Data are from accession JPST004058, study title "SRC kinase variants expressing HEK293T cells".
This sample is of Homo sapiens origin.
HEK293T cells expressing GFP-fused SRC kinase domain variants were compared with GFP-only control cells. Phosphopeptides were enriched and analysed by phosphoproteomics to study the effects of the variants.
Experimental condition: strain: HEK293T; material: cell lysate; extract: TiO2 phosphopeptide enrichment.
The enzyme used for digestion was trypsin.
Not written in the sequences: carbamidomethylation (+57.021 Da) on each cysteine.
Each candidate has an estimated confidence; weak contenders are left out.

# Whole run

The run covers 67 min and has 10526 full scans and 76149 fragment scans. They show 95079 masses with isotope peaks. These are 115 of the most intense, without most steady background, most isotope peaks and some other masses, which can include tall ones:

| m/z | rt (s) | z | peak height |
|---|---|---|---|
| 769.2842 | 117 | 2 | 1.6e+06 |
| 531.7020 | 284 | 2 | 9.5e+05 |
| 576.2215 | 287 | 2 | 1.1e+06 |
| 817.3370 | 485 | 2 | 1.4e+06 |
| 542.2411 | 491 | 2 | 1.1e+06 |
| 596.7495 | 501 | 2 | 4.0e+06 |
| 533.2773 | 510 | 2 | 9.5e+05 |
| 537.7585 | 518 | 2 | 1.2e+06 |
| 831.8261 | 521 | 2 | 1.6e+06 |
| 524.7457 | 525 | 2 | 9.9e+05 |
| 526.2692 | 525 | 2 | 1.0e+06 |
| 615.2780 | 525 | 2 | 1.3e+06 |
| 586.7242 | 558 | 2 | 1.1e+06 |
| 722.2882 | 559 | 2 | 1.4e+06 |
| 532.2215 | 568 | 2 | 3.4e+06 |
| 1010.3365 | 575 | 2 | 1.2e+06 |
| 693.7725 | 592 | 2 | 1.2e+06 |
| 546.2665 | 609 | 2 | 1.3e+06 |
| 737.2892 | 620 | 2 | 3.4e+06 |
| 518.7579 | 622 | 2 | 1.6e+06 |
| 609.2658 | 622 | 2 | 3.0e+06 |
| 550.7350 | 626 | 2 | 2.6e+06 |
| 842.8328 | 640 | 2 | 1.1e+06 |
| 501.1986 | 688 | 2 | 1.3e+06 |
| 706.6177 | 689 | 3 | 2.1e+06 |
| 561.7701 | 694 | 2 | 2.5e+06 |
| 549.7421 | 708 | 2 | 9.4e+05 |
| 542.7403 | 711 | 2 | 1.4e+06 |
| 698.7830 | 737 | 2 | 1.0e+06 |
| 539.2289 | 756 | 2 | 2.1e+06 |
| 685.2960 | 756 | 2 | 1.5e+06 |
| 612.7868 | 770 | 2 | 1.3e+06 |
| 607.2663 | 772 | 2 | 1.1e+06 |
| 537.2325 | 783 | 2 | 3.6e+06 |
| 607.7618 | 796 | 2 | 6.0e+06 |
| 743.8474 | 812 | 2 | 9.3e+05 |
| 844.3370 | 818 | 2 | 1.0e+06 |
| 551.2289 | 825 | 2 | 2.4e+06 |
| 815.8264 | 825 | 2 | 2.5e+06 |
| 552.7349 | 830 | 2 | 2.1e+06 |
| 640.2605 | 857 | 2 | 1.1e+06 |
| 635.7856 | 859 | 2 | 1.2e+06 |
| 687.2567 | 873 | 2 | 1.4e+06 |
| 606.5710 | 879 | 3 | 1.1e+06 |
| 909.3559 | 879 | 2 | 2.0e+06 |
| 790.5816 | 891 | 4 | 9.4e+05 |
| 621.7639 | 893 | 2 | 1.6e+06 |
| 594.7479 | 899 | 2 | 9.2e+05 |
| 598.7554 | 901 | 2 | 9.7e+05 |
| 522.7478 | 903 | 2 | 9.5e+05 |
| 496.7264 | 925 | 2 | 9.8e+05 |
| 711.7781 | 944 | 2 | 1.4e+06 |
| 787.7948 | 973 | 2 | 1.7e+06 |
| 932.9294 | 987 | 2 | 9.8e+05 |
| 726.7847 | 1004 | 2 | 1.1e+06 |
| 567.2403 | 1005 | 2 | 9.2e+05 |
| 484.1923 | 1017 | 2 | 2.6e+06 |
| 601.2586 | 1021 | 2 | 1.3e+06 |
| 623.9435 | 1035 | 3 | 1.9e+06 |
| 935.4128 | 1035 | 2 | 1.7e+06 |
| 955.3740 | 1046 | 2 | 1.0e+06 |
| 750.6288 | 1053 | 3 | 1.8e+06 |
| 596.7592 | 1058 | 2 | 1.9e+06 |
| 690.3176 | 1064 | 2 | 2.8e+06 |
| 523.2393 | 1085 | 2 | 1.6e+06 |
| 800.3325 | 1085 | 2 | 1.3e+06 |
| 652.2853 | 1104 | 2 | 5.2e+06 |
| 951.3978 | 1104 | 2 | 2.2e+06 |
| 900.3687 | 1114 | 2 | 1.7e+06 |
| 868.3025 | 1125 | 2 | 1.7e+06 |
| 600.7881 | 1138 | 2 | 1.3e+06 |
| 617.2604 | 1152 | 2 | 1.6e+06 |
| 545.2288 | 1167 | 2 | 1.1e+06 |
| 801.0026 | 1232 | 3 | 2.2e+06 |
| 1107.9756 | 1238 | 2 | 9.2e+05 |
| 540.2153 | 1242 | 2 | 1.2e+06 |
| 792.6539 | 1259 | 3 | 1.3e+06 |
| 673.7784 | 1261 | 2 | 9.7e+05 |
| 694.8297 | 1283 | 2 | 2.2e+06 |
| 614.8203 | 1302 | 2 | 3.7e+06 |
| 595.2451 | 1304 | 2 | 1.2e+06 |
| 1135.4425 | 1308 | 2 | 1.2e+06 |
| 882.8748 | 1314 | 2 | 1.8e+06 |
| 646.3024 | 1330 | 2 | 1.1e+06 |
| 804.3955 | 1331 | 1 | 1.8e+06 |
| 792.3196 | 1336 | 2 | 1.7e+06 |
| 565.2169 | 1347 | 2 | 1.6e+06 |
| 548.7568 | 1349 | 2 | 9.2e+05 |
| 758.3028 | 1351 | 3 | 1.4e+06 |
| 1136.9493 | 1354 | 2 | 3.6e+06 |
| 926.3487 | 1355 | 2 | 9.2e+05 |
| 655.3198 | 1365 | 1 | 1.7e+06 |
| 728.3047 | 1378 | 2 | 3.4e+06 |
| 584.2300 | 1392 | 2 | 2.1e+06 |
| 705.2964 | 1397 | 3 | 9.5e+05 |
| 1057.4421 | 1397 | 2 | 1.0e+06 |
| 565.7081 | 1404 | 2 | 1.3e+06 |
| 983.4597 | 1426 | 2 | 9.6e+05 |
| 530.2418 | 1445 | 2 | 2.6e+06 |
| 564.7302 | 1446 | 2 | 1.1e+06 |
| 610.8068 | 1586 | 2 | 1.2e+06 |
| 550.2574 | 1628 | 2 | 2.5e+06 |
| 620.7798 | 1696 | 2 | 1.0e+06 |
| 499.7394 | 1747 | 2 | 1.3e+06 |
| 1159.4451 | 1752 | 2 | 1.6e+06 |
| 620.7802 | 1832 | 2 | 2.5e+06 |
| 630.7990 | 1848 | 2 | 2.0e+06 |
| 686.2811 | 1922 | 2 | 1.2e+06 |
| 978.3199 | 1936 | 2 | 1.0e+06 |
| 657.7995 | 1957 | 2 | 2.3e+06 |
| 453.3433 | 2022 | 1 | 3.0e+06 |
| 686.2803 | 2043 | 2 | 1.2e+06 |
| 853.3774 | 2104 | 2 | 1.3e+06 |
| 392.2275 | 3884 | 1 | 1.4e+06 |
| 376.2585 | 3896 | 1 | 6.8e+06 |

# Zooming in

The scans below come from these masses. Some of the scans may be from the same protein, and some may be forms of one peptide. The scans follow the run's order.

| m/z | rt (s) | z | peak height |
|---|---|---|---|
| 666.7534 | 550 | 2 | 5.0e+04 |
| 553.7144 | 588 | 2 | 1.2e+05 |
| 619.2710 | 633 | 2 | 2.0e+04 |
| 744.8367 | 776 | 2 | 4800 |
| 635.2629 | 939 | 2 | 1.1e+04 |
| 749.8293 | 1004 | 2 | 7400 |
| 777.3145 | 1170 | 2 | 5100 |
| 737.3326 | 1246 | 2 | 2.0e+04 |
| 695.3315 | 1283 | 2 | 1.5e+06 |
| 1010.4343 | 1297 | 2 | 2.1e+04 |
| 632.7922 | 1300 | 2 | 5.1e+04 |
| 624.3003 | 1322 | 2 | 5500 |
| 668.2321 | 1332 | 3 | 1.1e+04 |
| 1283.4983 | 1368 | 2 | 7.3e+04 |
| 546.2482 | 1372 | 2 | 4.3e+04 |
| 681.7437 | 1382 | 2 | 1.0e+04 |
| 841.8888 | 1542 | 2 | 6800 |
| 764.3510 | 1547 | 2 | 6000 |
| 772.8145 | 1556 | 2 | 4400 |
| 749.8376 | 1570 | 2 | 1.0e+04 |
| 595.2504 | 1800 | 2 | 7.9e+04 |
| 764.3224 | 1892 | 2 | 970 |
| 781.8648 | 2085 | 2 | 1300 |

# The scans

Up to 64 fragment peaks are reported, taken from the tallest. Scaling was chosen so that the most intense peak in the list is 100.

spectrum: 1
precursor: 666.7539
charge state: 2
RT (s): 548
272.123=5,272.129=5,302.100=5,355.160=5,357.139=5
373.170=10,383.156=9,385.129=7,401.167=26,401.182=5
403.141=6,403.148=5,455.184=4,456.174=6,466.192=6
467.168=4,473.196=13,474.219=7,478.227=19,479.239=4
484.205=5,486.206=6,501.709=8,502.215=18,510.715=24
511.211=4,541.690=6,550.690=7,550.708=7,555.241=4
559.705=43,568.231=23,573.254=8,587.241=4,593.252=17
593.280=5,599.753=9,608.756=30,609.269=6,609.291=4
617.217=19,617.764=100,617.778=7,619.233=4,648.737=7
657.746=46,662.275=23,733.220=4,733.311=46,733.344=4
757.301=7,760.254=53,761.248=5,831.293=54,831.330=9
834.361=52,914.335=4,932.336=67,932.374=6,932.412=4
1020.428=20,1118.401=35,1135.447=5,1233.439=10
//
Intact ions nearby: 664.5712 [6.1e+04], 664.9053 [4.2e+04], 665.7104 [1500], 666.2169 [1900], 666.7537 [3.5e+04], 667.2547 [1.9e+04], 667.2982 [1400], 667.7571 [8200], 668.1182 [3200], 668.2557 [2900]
Assigned peaks:
478.227  y4
593.252  y5 +D
760.254  y6 +S(ph)
831.293  y7 +A
932.336  y8 +T
1118.401  y10 +GE
559.705  y10++
1233.439  y11 +D
617.217  y11++
272.123  b3 +VDG
401.167  b4 +E
502.215  b5 +T
573.254  b6 +A
662.275  y6-H3PO4
733.311  y7-H3PO4
834.361  y8-H3PO4
914.335  y8-H2O
1020.428  y10-H3PO4
510.715  y10-H3PO4++
550.690  y10-H2O++
1135.447  y11-H3PO4
568.231  y11-H3PO4++
383.156  b4-H2O
484.205  b5-H2O
555.241  b6-H2O
757.301  b8-H3PO4
373.170  a4
474.219  a5
617.764  p-H3PO4++
657.746  p-H2O++
302.100  int DGE
403.148  int DGET
Candidate sequences:
1) VDGETAS(ph)DSESR, 0.99
From: Phosphatidate cytidylyltransferase 2 (CDS2, O95674)

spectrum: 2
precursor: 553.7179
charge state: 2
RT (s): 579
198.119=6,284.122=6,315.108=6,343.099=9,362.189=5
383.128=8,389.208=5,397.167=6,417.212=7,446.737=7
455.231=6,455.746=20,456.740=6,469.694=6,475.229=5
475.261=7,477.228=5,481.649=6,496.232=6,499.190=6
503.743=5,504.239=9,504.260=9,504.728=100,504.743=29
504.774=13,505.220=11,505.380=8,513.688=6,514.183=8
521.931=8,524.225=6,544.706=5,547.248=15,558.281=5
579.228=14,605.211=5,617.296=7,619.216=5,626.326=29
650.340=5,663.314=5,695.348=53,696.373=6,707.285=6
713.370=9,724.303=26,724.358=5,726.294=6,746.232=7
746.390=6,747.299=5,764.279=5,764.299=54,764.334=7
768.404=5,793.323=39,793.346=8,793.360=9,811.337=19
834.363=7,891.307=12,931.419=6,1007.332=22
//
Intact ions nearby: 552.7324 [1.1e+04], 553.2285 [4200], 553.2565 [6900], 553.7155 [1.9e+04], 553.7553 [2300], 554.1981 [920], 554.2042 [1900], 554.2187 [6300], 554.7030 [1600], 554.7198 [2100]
Assigned peaks:
389.208  y3 +VDR
724.303  y6 +PAS(ph)
891.307  y7 +S(ph)
383.128  b3 +SKS(ph)
626.326  y6-H3PO4
707.285  y6-NH3
793.323  y7-H3PO4
397.167  y7-H3PO4++
504.728  p-H3PO4++
544.706  p-H2O++
Candidate sequences:
1) SKS(ph)PAS(ph)VDR, 0.80
2) S(ph)KSPAS(ph)VDR, 0.10
Too few site-determining ions to place the modification firmly.
From: Serine/arginine-rich splicing factor 5 (SRSF5, Q13243)

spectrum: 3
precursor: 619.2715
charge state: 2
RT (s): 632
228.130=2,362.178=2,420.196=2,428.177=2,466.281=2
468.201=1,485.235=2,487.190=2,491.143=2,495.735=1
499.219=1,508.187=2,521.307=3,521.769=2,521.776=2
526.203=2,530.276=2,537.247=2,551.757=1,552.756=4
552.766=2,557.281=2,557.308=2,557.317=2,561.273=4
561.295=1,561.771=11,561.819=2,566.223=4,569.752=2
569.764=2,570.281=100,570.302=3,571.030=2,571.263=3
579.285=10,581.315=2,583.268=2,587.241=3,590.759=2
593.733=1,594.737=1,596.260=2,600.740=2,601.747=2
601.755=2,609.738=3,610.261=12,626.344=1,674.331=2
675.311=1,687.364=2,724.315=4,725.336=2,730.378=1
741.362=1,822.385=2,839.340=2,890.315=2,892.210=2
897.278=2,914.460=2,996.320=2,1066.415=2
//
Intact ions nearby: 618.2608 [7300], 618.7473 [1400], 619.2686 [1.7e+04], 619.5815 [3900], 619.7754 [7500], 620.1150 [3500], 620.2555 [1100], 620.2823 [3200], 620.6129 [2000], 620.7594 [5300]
Assigned peaks:
557.317  y4
724.315  y5 +S(ph)
839.340  y6 +D
590.759  y9++ +LNN
626.344  y5-H3PO4
741.362  y6-H3PO4
485.235  y8-H3PO4++
570.281  p-H3PO4++
610.261  p-H2O++
Candidate sequences:
1) GLNNDS(ph)PERR, 0.99
From: SLIT-ROBO Rho GTPase-activating protein 1 (SRGAP1, Q7Z6B7)

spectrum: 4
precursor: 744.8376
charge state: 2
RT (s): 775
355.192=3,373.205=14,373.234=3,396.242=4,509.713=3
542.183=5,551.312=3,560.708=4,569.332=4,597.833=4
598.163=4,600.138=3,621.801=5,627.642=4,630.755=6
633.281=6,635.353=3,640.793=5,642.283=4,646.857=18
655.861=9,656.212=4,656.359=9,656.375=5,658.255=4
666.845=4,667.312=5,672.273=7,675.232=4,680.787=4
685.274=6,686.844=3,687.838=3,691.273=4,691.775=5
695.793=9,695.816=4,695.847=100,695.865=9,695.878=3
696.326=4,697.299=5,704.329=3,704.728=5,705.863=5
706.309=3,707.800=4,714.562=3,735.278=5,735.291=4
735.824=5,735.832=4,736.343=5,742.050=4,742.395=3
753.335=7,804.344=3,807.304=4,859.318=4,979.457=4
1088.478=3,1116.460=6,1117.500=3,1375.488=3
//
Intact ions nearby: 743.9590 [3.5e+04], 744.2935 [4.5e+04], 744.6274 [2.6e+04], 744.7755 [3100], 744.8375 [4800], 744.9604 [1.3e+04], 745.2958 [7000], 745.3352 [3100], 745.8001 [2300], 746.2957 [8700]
Assigned peaks:
373.205  y3 +PEK
569.332  y5 +PV
979.457  y8 +SRS(ph)
753.335  b6
1116.460  b9 +S(ph)PV
355.192  y3-H2O
551.312  y5-H2O
695.847  p-H3PO4++
735.832  p-H2O++
Candidate sequences:
1) S(ph)RSVSRS(ph)PVPEK, 0.35
2) S(ph)RSVS(ph)RSPVPEK, 0.25
3) SRS(ph)VSRS(ph)PVPEK, 0.15
4) SRS(ph)VS(ph)RSPVPEK, 0.05
Too few site-determining ions to place the modification firmly.
From: Serine/arginine-rich splicing factor 5 (SRSF5, Q13243)

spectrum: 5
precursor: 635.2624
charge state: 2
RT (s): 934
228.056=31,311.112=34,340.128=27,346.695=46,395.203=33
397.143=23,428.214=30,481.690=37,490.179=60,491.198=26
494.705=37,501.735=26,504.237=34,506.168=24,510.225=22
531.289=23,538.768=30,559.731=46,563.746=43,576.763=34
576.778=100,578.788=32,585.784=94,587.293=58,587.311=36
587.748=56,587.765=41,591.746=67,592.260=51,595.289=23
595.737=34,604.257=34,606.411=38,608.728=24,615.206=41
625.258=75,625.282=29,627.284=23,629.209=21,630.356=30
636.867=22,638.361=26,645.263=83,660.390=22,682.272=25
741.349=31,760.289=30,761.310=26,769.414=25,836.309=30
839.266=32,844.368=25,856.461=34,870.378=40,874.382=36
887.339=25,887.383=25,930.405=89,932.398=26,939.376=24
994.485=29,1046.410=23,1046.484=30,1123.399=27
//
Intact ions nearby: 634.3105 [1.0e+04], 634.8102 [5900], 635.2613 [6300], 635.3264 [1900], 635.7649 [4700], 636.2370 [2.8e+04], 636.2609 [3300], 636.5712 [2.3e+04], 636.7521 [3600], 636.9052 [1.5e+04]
Assigned peaks:
491.198  y3 +TY(ph)K
645.263  y5 +GP
760.289  y6 +D
930.405  y8 +GL
591.746  y10++ +HD
340.128  b3 +SHD
397.143  b4 +G
510.225  b5 +L
625.258  b6 +D
682.272  b7 +G
1123.399  b10 +PTY(ph)
761.310  b8-H2O
Candidate sequences:
1) SHDGLDGPTY(ph)K, 0.99
From: Proteasome activator complex subunit 3 (PSME3, P61289)

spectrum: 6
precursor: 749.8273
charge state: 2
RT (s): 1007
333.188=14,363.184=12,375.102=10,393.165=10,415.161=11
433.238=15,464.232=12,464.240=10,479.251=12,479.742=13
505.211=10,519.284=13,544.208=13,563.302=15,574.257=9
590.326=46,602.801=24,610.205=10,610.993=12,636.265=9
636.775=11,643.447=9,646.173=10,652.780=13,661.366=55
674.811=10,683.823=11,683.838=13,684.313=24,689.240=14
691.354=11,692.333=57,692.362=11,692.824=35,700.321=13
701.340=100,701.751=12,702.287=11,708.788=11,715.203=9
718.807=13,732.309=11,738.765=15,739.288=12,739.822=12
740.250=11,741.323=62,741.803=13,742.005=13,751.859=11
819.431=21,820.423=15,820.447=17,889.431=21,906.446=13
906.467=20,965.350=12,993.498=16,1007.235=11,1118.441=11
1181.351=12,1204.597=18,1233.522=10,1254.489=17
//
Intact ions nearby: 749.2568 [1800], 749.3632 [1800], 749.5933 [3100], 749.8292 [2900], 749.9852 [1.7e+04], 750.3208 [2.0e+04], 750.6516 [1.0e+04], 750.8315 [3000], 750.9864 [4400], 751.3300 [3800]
Assigned peaks:
363.184  y3 +DTK
464.232  y4 +T
563.302  y5 +V
889.431  y8 +PDN
636.265  y11++ +QSS(ph)
1254.489  y11-NH3
1118.441  b10-H2O
741.323  p-NH3++
Candidate sequences:
1) LNQSS(ph)PDNVTDTK, 0.60
2) LNQS(ph)SPDNVTDTK, 0.30
Too few site-determining ions to place the modification firmly.
From: Calmodulin-regulated spectrin-associated protein 2 (CAMSAP2, Q08AD1)

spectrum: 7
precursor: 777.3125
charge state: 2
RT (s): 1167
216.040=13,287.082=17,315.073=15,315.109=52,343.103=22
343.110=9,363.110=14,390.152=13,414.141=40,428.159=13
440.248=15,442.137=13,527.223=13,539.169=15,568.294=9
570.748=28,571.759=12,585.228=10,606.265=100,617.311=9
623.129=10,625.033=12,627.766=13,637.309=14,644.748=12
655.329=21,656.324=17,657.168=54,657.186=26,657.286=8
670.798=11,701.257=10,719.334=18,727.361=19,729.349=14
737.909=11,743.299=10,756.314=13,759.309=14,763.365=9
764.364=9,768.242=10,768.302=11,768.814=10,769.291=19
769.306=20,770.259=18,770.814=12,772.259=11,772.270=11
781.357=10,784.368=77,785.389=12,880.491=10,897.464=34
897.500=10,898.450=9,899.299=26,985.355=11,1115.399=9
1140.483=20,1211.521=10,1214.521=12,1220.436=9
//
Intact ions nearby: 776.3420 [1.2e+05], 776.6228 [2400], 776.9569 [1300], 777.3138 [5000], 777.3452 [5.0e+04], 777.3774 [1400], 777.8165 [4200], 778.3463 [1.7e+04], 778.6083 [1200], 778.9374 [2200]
Assigned peaks:
568.294  y5
655.329  y6 +S
784.368  y7 +E
897.464  y8 +I
1140.483  y9 +Y(ph)
570.748  y9++
1211.521  y10 +A
606.265  y10++
343.103  b2 +Y(ph)V
414.141  b3 +A
657.168  b4 +Y(ph)
770.259  b5 +I
899.299  b6 +E
637.309  y6-H2O
216.040  a1
315.109  a2
768.302  p-H2O++
768.814  p-NH3++
315.073  int AY(ph)
428.159  int AY(ph)I
527.223  int VAY(ph)I
Candidate sequences:
1) Y(ph)VAY(ph)IESQGAHR, 0.99
From: Lysine-specific demethylase 4B (KDM4B, O94953)

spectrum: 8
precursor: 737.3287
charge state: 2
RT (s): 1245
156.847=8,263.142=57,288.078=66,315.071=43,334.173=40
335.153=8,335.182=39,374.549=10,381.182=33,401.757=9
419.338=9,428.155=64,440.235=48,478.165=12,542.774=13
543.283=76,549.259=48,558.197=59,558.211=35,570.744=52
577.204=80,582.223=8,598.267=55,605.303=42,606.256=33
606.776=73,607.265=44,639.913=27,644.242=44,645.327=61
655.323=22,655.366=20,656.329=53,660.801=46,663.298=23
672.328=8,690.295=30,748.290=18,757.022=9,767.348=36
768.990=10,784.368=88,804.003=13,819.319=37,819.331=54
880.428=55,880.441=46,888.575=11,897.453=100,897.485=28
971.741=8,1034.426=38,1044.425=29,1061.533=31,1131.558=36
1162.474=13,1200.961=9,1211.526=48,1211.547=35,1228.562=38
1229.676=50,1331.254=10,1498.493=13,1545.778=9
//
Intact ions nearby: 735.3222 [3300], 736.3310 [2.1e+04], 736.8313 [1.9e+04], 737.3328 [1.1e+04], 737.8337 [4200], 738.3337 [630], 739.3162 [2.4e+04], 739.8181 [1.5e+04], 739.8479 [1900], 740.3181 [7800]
Relative to scan 7, this peptide measures about 79.97 Da lighter. Recurring here: that scan's y6, y7, y8, y9++, y10 and y10++. Shifted by that mass: scan 7's b2 to 263.142, b3 to 334.173, b4 to 577.204, b5 to 690.295, b6 to 819.331.
Assigned peaks:
440.235  y4
655.323  y6 +SQ
784.368  y7 +E
897.453  y8 +I
570.744  y9++ +Y(ph)
1211.526  y10 +A
606.256  y10++
263.142  b2 +YV
334.173  b3 +A
577.204  b4 +Y(ph)
690.295  b5 +I
819.331  b6 +E
1034.426  b8 +SQ
1162.474  b10 +GA
767.348  y7-NH3
880.428  y8-NH3
428.155  int AY(ph)I
Candidate sequences:
1) YVAY(ph)IESQGAHR, 0.99
From: Lysine-specific demethylase 4B (KDM4B, O94953)

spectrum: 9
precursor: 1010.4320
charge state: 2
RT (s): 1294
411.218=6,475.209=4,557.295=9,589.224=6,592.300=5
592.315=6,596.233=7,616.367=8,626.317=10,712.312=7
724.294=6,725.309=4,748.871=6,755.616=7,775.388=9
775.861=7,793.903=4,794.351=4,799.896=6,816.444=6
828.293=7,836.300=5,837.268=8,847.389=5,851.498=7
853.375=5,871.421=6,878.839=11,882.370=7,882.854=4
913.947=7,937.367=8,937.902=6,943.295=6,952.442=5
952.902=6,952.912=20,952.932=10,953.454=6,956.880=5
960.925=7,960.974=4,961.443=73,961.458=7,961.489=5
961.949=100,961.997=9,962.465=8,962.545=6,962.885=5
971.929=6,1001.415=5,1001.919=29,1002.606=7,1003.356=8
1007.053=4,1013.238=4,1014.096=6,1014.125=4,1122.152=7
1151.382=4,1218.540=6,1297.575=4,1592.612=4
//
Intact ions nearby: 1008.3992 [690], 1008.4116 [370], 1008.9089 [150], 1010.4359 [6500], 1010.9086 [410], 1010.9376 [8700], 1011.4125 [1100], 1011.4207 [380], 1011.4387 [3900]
Assigned peaks:
816.444  y7
596.233  b5
724.294  b6 +Q
937.367  b16++
847.389  y15-H3PO4++
411.218  b4-H2O
626.317  b6-H3PO4
961.443  p-H3PO4++
1001.415  p-H2O++
1001.919  p-NH3++
961.949  p-H3PO4++ 13C
Candidate sequences:
1) VETVS(ph)QPSES(ph)PKDTIDK, 0.50
2) VETVS(ph)QPS(ph)ESPKDTIDK, 0.15
3) VET(ph)VSQPSES(ph)PKDTIDK, 0.10
4) VETVSQPS(ph)ES(ph)PKDTIDK, 0.05
Too few site-determining ions to place the modification firmly.
From: Protein SCAF11 (SCAF11, Q99590)

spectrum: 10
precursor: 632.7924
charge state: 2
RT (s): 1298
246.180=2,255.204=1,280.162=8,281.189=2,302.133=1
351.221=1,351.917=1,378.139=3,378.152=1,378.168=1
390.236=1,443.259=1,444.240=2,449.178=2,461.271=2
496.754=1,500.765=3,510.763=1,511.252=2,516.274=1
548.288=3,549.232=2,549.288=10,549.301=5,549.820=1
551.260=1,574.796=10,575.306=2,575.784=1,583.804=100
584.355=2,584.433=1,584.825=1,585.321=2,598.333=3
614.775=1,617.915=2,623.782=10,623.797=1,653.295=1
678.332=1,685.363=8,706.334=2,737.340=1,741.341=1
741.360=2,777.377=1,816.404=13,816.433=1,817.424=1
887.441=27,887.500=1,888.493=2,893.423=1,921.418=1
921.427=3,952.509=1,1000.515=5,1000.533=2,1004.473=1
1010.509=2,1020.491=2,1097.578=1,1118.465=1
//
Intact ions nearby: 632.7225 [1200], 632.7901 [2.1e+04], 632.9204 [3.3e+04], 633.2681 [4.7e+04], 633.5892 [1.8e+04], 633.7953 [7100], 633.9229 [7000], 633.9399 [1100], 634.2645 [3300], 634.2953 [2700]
Assigned peaks:
246.180  y2 +VK
390.236  y4 +SG
461.271  y5 +A
598.333  y6 +H
685.363  y7 +S
816.404  y8 +M
887.441  y9 +A
1000.533  y10 +L
500.765  y10++
1097.578  y11 +P
549.288  y11++
378.139  b3 +S(ph)PL
449.178  b4 +A
1118.465  b11
443.259  y5-H2O
444.240  y5-NH3
280.162  b3-H3PO4
706.334  b7-H3PO4
777.377  b8-H3PO4
921.427  b10-H3PO4
1020.491  b11-H3PO4
583.804  p-H3PO4++
623.782  p-H2O++
Candidate sequences:
1) S(ph)PLAMSHASGVK, 0.99
From: Lysine-rich nucleolar protein 1 (KNOP1, Q1ED39)

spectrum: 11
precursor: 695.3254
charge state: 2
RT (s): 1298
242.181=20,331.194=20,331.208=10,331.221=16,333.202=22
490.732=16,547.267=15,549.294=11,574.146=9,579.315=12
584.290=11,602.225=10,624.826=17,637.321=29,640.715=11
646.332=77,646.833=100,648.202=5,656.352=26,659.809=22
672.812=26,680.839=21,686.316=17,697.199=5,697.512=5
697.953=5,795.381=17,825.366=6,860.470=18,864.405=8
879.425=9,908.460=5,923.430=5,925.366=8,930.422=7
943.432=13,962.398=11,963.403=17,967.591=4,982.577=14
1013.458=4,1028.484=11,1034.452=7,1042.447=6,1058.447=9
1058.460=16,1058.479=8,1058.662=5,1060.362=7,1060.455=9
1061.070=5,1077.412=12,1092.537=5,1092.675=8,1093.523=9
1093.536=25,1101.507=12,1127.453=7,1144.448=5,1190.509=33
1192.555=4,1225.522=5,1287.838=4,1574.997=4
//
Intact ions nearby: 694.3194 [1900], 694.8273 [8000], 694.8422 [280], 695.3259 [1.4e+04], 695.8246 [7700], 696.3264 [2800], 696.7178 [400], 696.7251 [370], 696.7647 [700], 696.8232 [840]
Assigned peaks:
579.315  y5
795.381  y7 +SE
962.398  y8 +S(ph)
1077.412  y9 +D
1190.509  y10 +L
659.809  y11++ +K
1144.448  b10
864.405  y8-H3PO4
1092.537  y10-H3PO4
1127.453  b10-NH3
1225.522  b11-H2O
646.332  p-H3PO4++
686.316  p-H2O++
646.833  p-H3PO4++ 13C
Candidate sequences:
1) AKLDS(ph)SETTMVK, 0.85
2) AKLDSS(ph)ETTMVK, 0.10
Too few site-determining ions to place the modification firmly.
From: SUMO-activating enzyme subunit 1 (SAE1, Q9UBE0)

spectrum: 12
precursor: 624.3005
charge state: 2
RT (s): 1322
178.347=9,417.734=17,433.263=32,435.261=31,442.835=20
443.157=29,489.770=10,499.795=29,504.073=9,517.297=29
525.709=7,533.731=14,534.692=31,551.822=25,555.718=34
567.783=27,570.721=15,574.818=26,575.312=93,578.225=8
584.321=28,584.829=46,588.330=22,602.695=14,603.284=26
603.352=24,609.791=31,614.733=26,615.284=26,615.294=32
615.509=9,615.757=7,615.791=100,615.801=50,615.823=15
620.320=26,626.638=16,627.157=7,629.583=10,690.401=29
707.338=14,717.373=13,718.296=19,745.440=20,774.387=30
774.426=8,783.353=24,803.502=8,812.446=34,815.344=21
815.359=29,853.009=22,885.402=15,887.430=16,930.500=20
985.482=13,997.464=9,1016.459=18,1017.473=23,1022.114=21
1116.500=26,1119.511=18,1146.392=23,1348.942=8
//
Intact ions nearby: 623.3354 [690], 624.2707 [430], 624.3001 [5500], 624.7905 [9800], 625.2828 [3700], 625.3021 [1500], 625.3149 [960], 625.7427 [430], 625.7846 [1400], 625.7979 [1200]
Assigned peaks:
718.296  y6
815.344  y7 +P
433.263  b3 +RLY
1016.459  b8
620.320  y6-H3PO4
717.373  y7-H3PO4
575.312  p-H3PO4++
615.294  p-H2O++
615.791  p-NH3++
Candidate sequences:
1) RLYPGS(ph)VYGR, 0.55
2) RLYPGSVY(ph)GR, 0.35
Too few site-determining ions to place the modification firmly.
From: Structural maintenance of chromosomes protein 1A (SMC1A, Q14683)

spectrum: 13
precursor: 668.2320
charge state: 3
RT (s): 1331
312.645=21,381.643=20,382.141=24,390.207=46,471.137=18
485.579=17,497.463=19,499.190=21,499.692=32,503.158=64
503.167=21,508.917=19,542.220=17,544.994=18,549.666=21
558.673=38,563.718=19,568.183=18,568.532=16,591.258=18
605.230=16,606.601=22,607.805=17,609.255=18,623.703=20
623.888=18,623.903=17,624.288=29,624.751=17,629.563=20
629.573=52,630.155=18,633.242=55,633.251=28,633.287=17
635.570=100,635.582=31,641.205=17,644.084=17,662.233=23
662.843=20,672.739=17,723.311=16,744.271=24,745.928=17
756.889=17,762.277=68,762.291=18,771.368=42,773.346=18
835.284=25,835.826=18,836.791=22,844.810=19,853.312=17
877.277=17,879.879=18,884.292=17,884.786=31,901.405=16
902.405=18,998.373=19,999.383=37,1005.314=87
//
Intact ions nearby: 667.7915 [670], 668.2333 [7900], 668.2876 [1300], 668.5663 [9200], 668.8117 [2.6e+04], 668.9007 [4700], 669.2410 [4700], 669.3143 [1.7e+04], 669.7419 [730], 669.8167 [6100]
Assigned peaks: -
Candidate sequences: unassigned

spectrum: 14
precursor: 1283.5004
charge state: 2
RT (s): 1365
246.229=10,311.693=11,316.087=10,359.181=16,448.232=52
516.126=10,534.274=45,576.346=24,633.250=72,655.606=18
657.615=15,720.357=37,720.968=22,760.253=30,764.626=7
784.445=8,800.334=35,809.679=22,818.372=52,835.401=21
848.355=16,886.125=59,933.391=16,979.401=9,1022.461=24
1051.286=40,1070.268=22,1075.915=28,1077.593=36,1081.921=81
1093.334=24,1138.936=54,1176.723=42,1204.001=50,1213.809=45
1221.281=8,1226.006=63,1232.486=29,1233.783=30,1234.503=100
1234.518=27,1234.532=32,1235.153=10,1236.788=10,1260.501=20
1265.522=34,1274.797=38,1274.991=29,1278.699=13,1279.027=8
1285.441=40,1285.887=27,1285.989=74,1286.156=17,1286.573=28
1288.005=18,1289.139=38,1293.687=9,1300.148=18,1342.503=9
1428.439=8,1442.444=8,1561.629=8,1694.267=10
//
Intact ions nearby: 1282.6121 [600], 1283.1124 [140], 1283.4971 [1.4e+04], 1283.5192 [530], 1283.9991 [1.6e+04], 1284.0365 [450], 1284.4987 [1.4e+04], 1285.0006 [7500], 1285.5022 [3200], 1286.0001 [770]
Assigned peaks:
800.334  y7
1138.936  y21++
633.250  b6
848.355  b8 +SQ
1232.486  b12-H2O
1234.503  p-H3PO4++
1274.991  p-NH3++
Candidate sequences:
1) GTMDDISQEEGSSQGEDSVS(ph)GSQR, 0.15
2) GTMDDISQEEGSS(ph)QGEDSVSGSQR, 0.10
3) GTMDDISQEEGS(ph)SQGEDSVSGSQR, 0.10
4) GTMDDISQEEGSSQGEDSVSGS(ph)QR, 0.10
Too few site-determining ions to place the modification firmly.
From: Structural maintenance of chromosomes protein 1A (SMC1A, Q14683), if the peptide is right

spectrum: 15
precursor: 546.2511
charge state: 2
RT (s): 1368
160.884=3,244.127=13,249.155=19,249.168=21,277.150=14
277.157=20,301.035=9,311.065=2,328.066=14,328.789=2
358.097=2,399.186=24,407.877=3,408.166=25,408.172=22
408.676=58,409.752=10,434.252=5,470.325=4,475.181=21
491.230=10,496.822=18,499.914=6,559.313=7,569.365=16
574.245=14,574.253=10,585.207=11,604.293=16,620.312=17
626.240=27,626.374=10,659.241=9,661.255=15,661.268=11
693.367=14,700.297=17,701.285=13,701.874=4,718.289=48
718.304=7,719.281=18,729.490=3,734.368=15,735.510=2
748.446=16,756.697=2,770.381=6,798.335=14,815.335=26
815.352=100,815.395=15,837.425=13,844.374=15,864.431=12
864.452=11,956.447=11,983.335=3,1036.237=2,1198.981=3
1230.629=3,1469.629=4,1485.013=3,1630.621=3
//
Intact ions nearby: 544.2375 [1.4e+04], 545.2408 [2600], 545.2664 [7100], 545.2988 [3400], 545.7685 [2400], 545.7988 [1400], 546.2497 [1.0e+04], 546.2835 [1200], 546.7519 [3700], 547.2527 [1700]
Assigned peaks:
574.245  y4
661.268  y5 +S
718.289  y6 +G
815.352  y7 +P
408.172  y7++
277.157  b2 +LY
249.155  a2
Candidate sequences:
1) LYPGSVY(ph)GR, 0.98
From: Structural maintenance of chromosomes protein 1A (SMC1A, Q14683)

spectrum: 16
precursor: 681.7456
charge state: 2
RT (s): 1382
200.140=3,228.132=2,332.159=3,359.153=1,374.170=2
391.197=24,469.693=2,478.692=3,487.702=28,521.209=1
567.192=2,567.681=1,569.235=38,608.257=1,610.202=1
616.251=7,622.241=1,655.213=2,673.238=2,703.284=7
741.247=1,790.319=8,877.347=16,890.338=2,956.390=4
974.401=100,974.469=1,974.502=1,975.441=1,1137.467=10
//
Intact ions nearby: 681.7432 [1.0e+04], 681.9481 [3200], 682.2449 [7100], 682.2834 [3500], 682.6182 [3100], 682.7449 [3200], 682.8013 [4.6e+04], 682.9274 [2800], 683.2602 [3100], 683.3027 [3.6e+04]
Assigned peaks:
622.241  y4
890.338  y6 +HM
567.192  y7++ +Y(ph)
610.202  b4
741.247  b5 +M
673.238  p-NH3++
Candidate sequences:
1) TQY(ph)HMGY(ph)FR, 0.90
From: Histone PARylation factor 1 (HPF1, Q9NWY4)

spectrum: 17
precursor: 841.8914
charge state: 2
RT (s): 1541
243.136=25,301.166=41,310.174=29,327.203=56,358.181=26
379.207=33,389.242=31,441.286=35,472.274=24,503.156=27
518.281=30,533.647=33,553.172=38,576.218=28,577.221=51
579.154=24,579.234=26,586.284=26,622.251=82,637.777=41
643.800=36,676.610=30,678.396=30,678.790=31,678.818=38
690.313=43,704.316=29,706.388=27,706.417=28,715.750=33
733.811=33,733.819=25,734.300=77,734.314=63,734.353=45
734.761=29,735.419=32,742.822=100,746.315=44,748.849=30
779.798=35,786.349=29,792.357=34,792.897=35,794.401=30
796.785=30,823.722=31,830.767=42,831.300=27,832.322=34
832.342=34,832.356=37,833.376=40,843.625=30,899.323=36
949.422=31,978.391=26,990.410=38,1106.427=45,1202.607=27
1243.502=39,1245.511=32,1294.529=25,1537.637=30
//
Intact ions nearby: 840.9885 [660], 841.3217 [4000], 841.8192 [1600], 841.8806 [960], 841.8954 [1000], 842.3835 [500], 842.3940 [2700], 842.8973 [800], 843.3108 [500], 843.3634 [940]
Assigned peaks:
389.242  y3 +LEK
518.281  y4 +E
734.353  y6 +SE
1106.427  y8 +EY(ph)
1243.502  y9 +H
622.251  y9++
678.790  y10++ +L
742.822  y11++ +Q
792.357  y12++ +V
327.203  b3 +VVQ
706.388  b6 +LHE
949.422  b7 +Y(ph)
1294.529  b10 +SEE
704.316  b11++ +L
733.811  y11-H2O++
734.300  y11-NH3++
310.174  b3-NH3
678.396  a6
792.897  p-H3PO4++
833.376  p-NH3++
379.207  int QLH
Candidate sequences:
1) VVQLHEY(ph)SEELEK, 0.99
From: Structural maintenance of chromosomes protein 1A (SMC1A, Q14683)

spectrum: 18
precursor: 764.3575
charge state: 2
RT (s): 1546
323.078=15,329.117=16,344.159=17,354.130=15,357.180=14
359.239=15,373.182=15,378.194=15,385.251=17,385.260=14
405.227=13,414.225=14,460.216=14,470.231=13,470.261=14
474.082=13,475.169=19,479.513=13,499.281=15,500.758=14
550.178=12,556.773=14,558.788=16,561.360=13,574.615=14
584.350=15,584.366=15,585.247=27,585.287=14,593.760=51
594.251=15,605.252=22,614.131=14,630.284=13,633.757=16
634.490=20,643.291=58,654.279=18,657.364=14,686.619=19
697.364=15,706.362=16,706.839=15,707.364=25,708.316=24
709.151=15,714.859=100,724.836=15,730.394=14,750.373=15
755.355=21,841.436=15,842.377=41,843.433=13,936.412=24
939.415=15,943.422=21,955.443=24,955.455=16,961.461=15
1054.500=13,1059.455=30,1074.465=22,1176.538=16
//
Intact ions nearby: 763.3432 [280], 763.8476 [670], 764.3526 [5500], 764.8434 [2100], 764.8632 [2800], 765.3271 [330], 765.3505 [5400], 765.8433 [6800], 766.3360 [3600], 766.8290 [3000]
Assigned peaks:
359.239  y3 +ALR
842.377  y8
943.422  y9 +T
593.760  y11++ +QD
643.291  y12++ +V
470.261  b4
585.287  b5 +D
657.364  y7-H3PO4
585.247  y11-NH3++
Candidate sequences:
1) IEVQDTSGGTT(ph)ALR, 0.30
2) IEVQDTSGGT(ph)TALR, 0.25
Too few site-determining ions to place the modification firmly.
From: DNA damage-binding protein 1 (DDB1, Q16531), if the peptide is right

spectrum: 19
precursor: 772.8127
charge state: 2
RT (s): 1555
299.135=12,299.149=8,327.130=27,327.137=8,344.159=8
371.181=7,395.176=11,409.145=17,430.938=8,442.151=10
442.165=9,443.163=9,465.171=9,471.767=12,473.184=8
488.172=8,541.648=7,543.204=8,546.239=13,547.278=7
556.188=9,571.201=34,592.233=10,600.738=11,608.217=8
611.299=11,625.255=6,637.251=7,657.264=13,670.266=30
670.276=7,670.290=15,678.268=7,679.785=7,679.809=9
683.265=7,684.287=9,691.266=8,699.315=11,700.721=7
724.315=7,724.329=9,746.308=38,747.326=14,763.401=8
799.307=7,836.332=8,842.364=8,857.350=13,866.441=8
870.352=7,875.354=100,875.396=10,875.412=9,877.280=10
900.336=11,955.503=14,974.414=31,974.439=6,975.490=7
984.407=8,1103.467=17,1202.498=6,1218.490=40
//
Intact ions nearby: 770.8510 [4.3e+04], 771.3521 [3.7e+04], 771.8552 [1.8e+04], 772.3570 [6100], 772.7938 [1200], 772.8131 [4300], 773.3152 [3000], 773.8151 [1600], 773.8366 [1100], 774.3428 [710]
Assigned peaks:
546.239  y4
746.308  y6 +AE
875.354  y7 +E
974.414  y8 +V
1103.467  y9 +E
1218.490  y10 +D
327.137  b2 +YY
442.165  b3 +D
571.201  b4 +E
670.276  b5 +V
799.307  b6 +E
870.352  b7 +A
657.264  y5-H2O
857.350  y7-H2O
600.738  y10-H2O++
299.135  a2
543.204  a4
473.184  int DEVE
Candidate sequences:
1) YYDEVEAEGY(ph)VK, 0.99
From: Ubiquitin carboxyl-terminal hydrolase 11 (USP11, P51784)

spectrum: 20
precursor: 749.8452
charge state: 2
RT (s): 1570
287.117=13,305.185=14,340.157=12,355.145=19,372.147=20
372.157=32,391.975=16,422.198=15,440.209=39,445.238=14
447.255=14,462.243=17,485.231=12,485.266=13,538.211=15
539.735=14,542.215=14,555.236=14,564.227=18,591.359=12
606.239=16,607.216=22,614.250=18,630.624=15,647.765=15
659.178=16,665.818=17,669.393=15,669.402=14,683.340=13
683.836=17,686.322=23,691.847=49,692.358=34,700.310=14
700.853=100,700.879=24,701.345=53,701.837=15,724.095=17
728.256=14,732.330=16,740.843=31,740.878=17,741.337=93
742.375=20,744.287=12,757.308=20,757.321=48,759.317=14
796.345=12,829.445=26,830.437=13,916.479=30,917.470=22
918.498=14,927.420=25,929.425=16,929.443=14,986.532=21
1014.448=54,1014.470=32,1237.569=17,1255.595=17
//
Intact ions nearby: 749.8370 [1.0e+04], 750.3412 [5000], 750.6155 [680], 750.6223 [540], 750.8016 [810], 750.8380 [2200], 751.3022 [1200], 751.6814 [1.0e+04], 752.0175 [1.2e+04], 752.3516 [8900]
Assigned peaks:
542.215  y4
757.308  y6 +SQ
927.420  y8 +GL
1014.448  y9 +S
1255.595  y11 +QI
372.147  b3 +QDQ
485.231  b4 +I
742.375  b7 +SGL
829.445  y8-H3PO4
916.479  y9-H3PO4
1237.569  y11-H2O
555.236  b5-NH3
700.853  p-H3PO4++
740.843  p-H2O++
741.337  p-NH3++
Candidate sequences:
1) QDQISGLSQS(ph)EVK, 0.70
2) QDQISGLS(ph)QSEVK, 0.30
Too few site-determining ions to place the modification firmly.
From: Protein SCAF11 (SCAF11, Q99590)

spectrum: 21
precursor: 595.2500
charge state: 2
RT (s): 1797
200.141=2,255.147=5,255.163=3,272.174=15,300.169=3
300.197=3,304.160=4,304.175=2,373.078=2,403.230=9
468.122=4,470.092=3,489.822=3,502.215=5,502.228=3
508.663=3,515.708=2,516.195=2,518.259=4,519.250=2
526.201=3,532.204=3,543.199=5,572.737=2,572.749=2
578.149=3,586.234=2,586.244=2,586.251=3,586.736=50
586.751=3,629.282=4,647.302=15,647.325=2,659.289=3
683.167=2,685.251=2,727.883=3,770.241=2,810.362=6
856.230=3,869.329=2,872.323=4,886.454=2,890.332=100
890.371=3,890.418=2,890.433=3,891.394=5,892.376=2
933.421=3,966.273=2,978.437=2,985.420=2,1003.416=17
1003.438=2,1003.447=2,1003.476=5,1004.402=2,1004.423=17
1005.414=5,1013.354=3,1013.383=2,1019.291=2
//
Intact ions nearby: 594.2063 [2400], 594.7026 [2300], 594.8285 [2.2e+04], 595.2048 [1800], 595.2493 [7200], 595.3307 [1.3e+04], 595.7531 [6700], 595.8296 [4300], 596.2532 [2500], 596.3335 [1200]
Assigned peaks:
304.160  y2 +ER
403.230  y3 +V
518.259  y4 +D
647.302  y5 +E
890.332  y6 +Y(ph)
1003.416  y7 +I
502.215  y7++
300.169  b2 +WI
543.199  b3 +Y(ph)
629.282  y5-H2O
872.323  y6-H2O
985.420  y7-H2O
272.174  a2
586.244  p-H2O++
586.736  p-NH3++
373.078  int Y(ph)E
586.751  p-H2O++ 13C
Candidate sequences:
1) WIY(ph)EDVER, 0.99
From: Calumenin (CALU, O43852)

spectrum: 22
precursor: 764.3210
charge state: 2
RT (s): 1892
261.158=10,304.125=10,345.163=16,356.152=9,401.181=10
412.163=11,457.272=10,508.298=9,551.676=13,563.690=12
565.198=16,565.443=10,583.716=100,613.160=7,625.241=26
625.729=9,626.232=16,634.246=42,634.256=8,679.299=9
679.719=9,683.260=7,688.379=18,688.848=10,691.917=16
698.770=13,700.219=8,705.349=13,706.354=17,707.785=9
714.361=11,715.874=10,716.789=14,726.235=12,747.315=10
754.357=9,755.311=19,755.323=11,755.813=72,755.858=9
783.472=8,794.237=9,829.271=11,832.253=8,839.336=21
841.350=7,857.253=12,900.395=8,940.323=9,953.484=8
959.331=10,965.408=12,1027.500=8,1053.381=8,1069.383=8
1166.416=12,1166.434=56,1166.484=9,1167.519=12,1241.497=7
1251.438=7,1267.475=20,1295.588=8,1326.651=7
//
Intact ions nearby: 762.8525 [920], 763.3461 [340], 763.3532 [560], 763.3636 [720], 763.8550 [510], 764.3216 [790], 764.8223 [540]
Assigned peaks:
940.323  y6
1069.383  y7 +E
1166.434  y8 +P
583.716  y8++
1267.475  y9 +T
634.246  y9++
707.785  y10++ +F
261.158  b2 +LF
625.241  y9-H2O++
625.729  y9-NH3++
698.770  y10-H2O++
755.311  p-H2O++
755.813  p-NH3++
Candidate sequences:
1) LFTPEEY(ph)EEYK, 0.50
2) LFTPEEYEEY(ph)K, 0.45
Too few site-determining ions to place the modification firmly.
From: Protein FAM221A (FAM221A, A4D161)

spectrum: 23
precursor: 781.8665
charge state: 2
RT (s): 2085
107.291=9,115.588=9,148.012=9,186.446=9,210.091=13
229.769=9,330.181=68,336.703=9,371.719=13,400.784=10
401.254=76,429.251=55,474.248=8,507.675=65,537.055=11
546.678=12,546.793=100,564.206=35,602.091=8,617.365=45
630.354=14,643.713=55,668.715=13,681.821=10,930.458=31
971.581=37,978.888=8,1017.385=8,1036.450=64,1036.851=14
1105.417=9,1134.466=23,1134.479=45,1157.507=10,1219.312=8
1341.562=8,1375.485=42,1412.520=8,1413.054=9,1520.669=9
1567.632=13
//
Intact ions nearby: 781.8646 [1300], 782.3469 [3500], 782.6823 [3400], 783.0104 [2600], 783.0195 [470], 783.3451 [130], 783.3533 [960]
Assigned peaks:
1134.466  y9
330.181  b3 +MVV
429.251  b4 +V
1017.385  y8-H2O
Candidate sequences:
1) MVVVVSDDY(ph)LQSK, 0.45
2) MVVVVSDDYLQS(ph)K, 0.10
Too few site-determining ions to place the modification firmly.
From: Myeloid differentiation primary response protein MyD88 (MYD88, Q99836), if the peptide is right

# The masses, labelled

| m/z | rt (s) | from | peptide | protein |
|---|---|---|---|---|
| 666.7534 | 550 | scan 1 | VDGETAS(ph)DSESR | CDS2 |
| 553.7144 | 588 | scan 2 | SKS(ph)PAS(ph)VDR (site uncertain) | SRSF5 |
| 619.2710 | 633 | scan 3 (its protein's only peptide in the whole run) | GLNNDS(ph)PERR | SRGAP1 (rests on one peptide) |
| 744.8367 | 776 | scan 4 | S(ph)RSVSRS(ph)PVPEK (site uncertain) | SRSF5 |
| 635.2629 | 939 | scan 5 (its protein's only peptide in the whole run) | SHDGLDGPTY(ph)K | PSME3 (rests on one peptide) |
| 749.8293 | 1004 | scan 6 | LNQSS(ph)PDNVTDTK (site uncertain) | CAMSAP2 |
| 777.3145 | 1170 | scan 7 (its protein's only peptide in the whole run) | Y(ph)VAY(ph)IESQGAHR | KDM4B (rests on one peptide) |
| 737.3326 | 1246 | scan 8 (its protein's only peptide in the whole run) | YVAY(ph)IESQGAHR | KDM4B (rests on one peptide) |
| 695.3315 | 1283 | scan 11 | AKLDS(ph)SETTMVK (site uncertain) | SAE1 |
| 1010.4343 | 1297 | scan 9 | VETVS(ph)QPSES(ph)PKDTIDK (site uncertain) | SCAF11 |
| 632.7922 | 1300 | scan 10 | S(ph)PLAMSHASGVK | KNOP1 |
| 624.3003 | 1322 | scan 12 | RLYPGS(ph)VYGR (site uncertain) | SMC1A |
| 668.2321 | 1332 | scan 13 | unlabelled | - |
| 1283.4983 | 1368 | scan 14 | GTMDDISQEEGSSQGEDSVS(ph)GSQR (only a guess) | SMC1A, if the peptide is right |
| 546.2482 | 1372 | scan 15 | LYPGSVY(ph)GR | SMC1A |
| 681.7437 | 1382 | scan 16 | TQY(ph)HMGY(ph)FR | HPF1 |
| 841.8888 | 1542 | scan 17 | VVQLHEY(ph)SEELEK | SMC1A |
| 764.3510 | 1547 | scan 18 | IEVQDTSGGTT(ph)ALR (only a guess) | DDB1, if the peptide is right |
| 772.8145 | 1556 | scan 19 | YYDEVEAEGY(ph)VK | USP11 |
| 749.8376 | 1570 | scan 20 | QDQISGLSQS(ph)EVK (site uncertain) | SCAF11 |
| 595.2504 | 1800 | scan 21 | WIY(ph)EDVER | CALU |
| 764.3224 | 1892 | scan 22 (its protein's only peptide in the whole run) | LFTPEEY(ph)EEYK (site uncertain) | FAM221A (rests on one peptide) |
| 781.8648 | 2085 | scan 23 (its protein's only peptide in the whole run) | MVVVVSDDY(ph)LQSK (only a guess) | MYD88, if the peptide is right (rests on one peptide) |

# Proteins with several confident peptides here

- Scans 2 and 4: 2 peptides of Serine/arginine-rich splicing factor 5 (SRSF5, Q13243). These scans cover residues 227-238 and 248-256 of its 272 residues.
- Scans 9 and 20: 2 peptides of Protein SCAF11 (SCAF11, Q99590). These scans cover residues 526-538 and 767-783 of its 1463 residues.
- Scans 12, 15 and 17: 3 peptides of Structural maintenance of chromosomes protein 1A (SMC1A, Q14683). These scans cover residues 111-123 and 509-518 of its 1233 residues. Scan 14 may belong here too.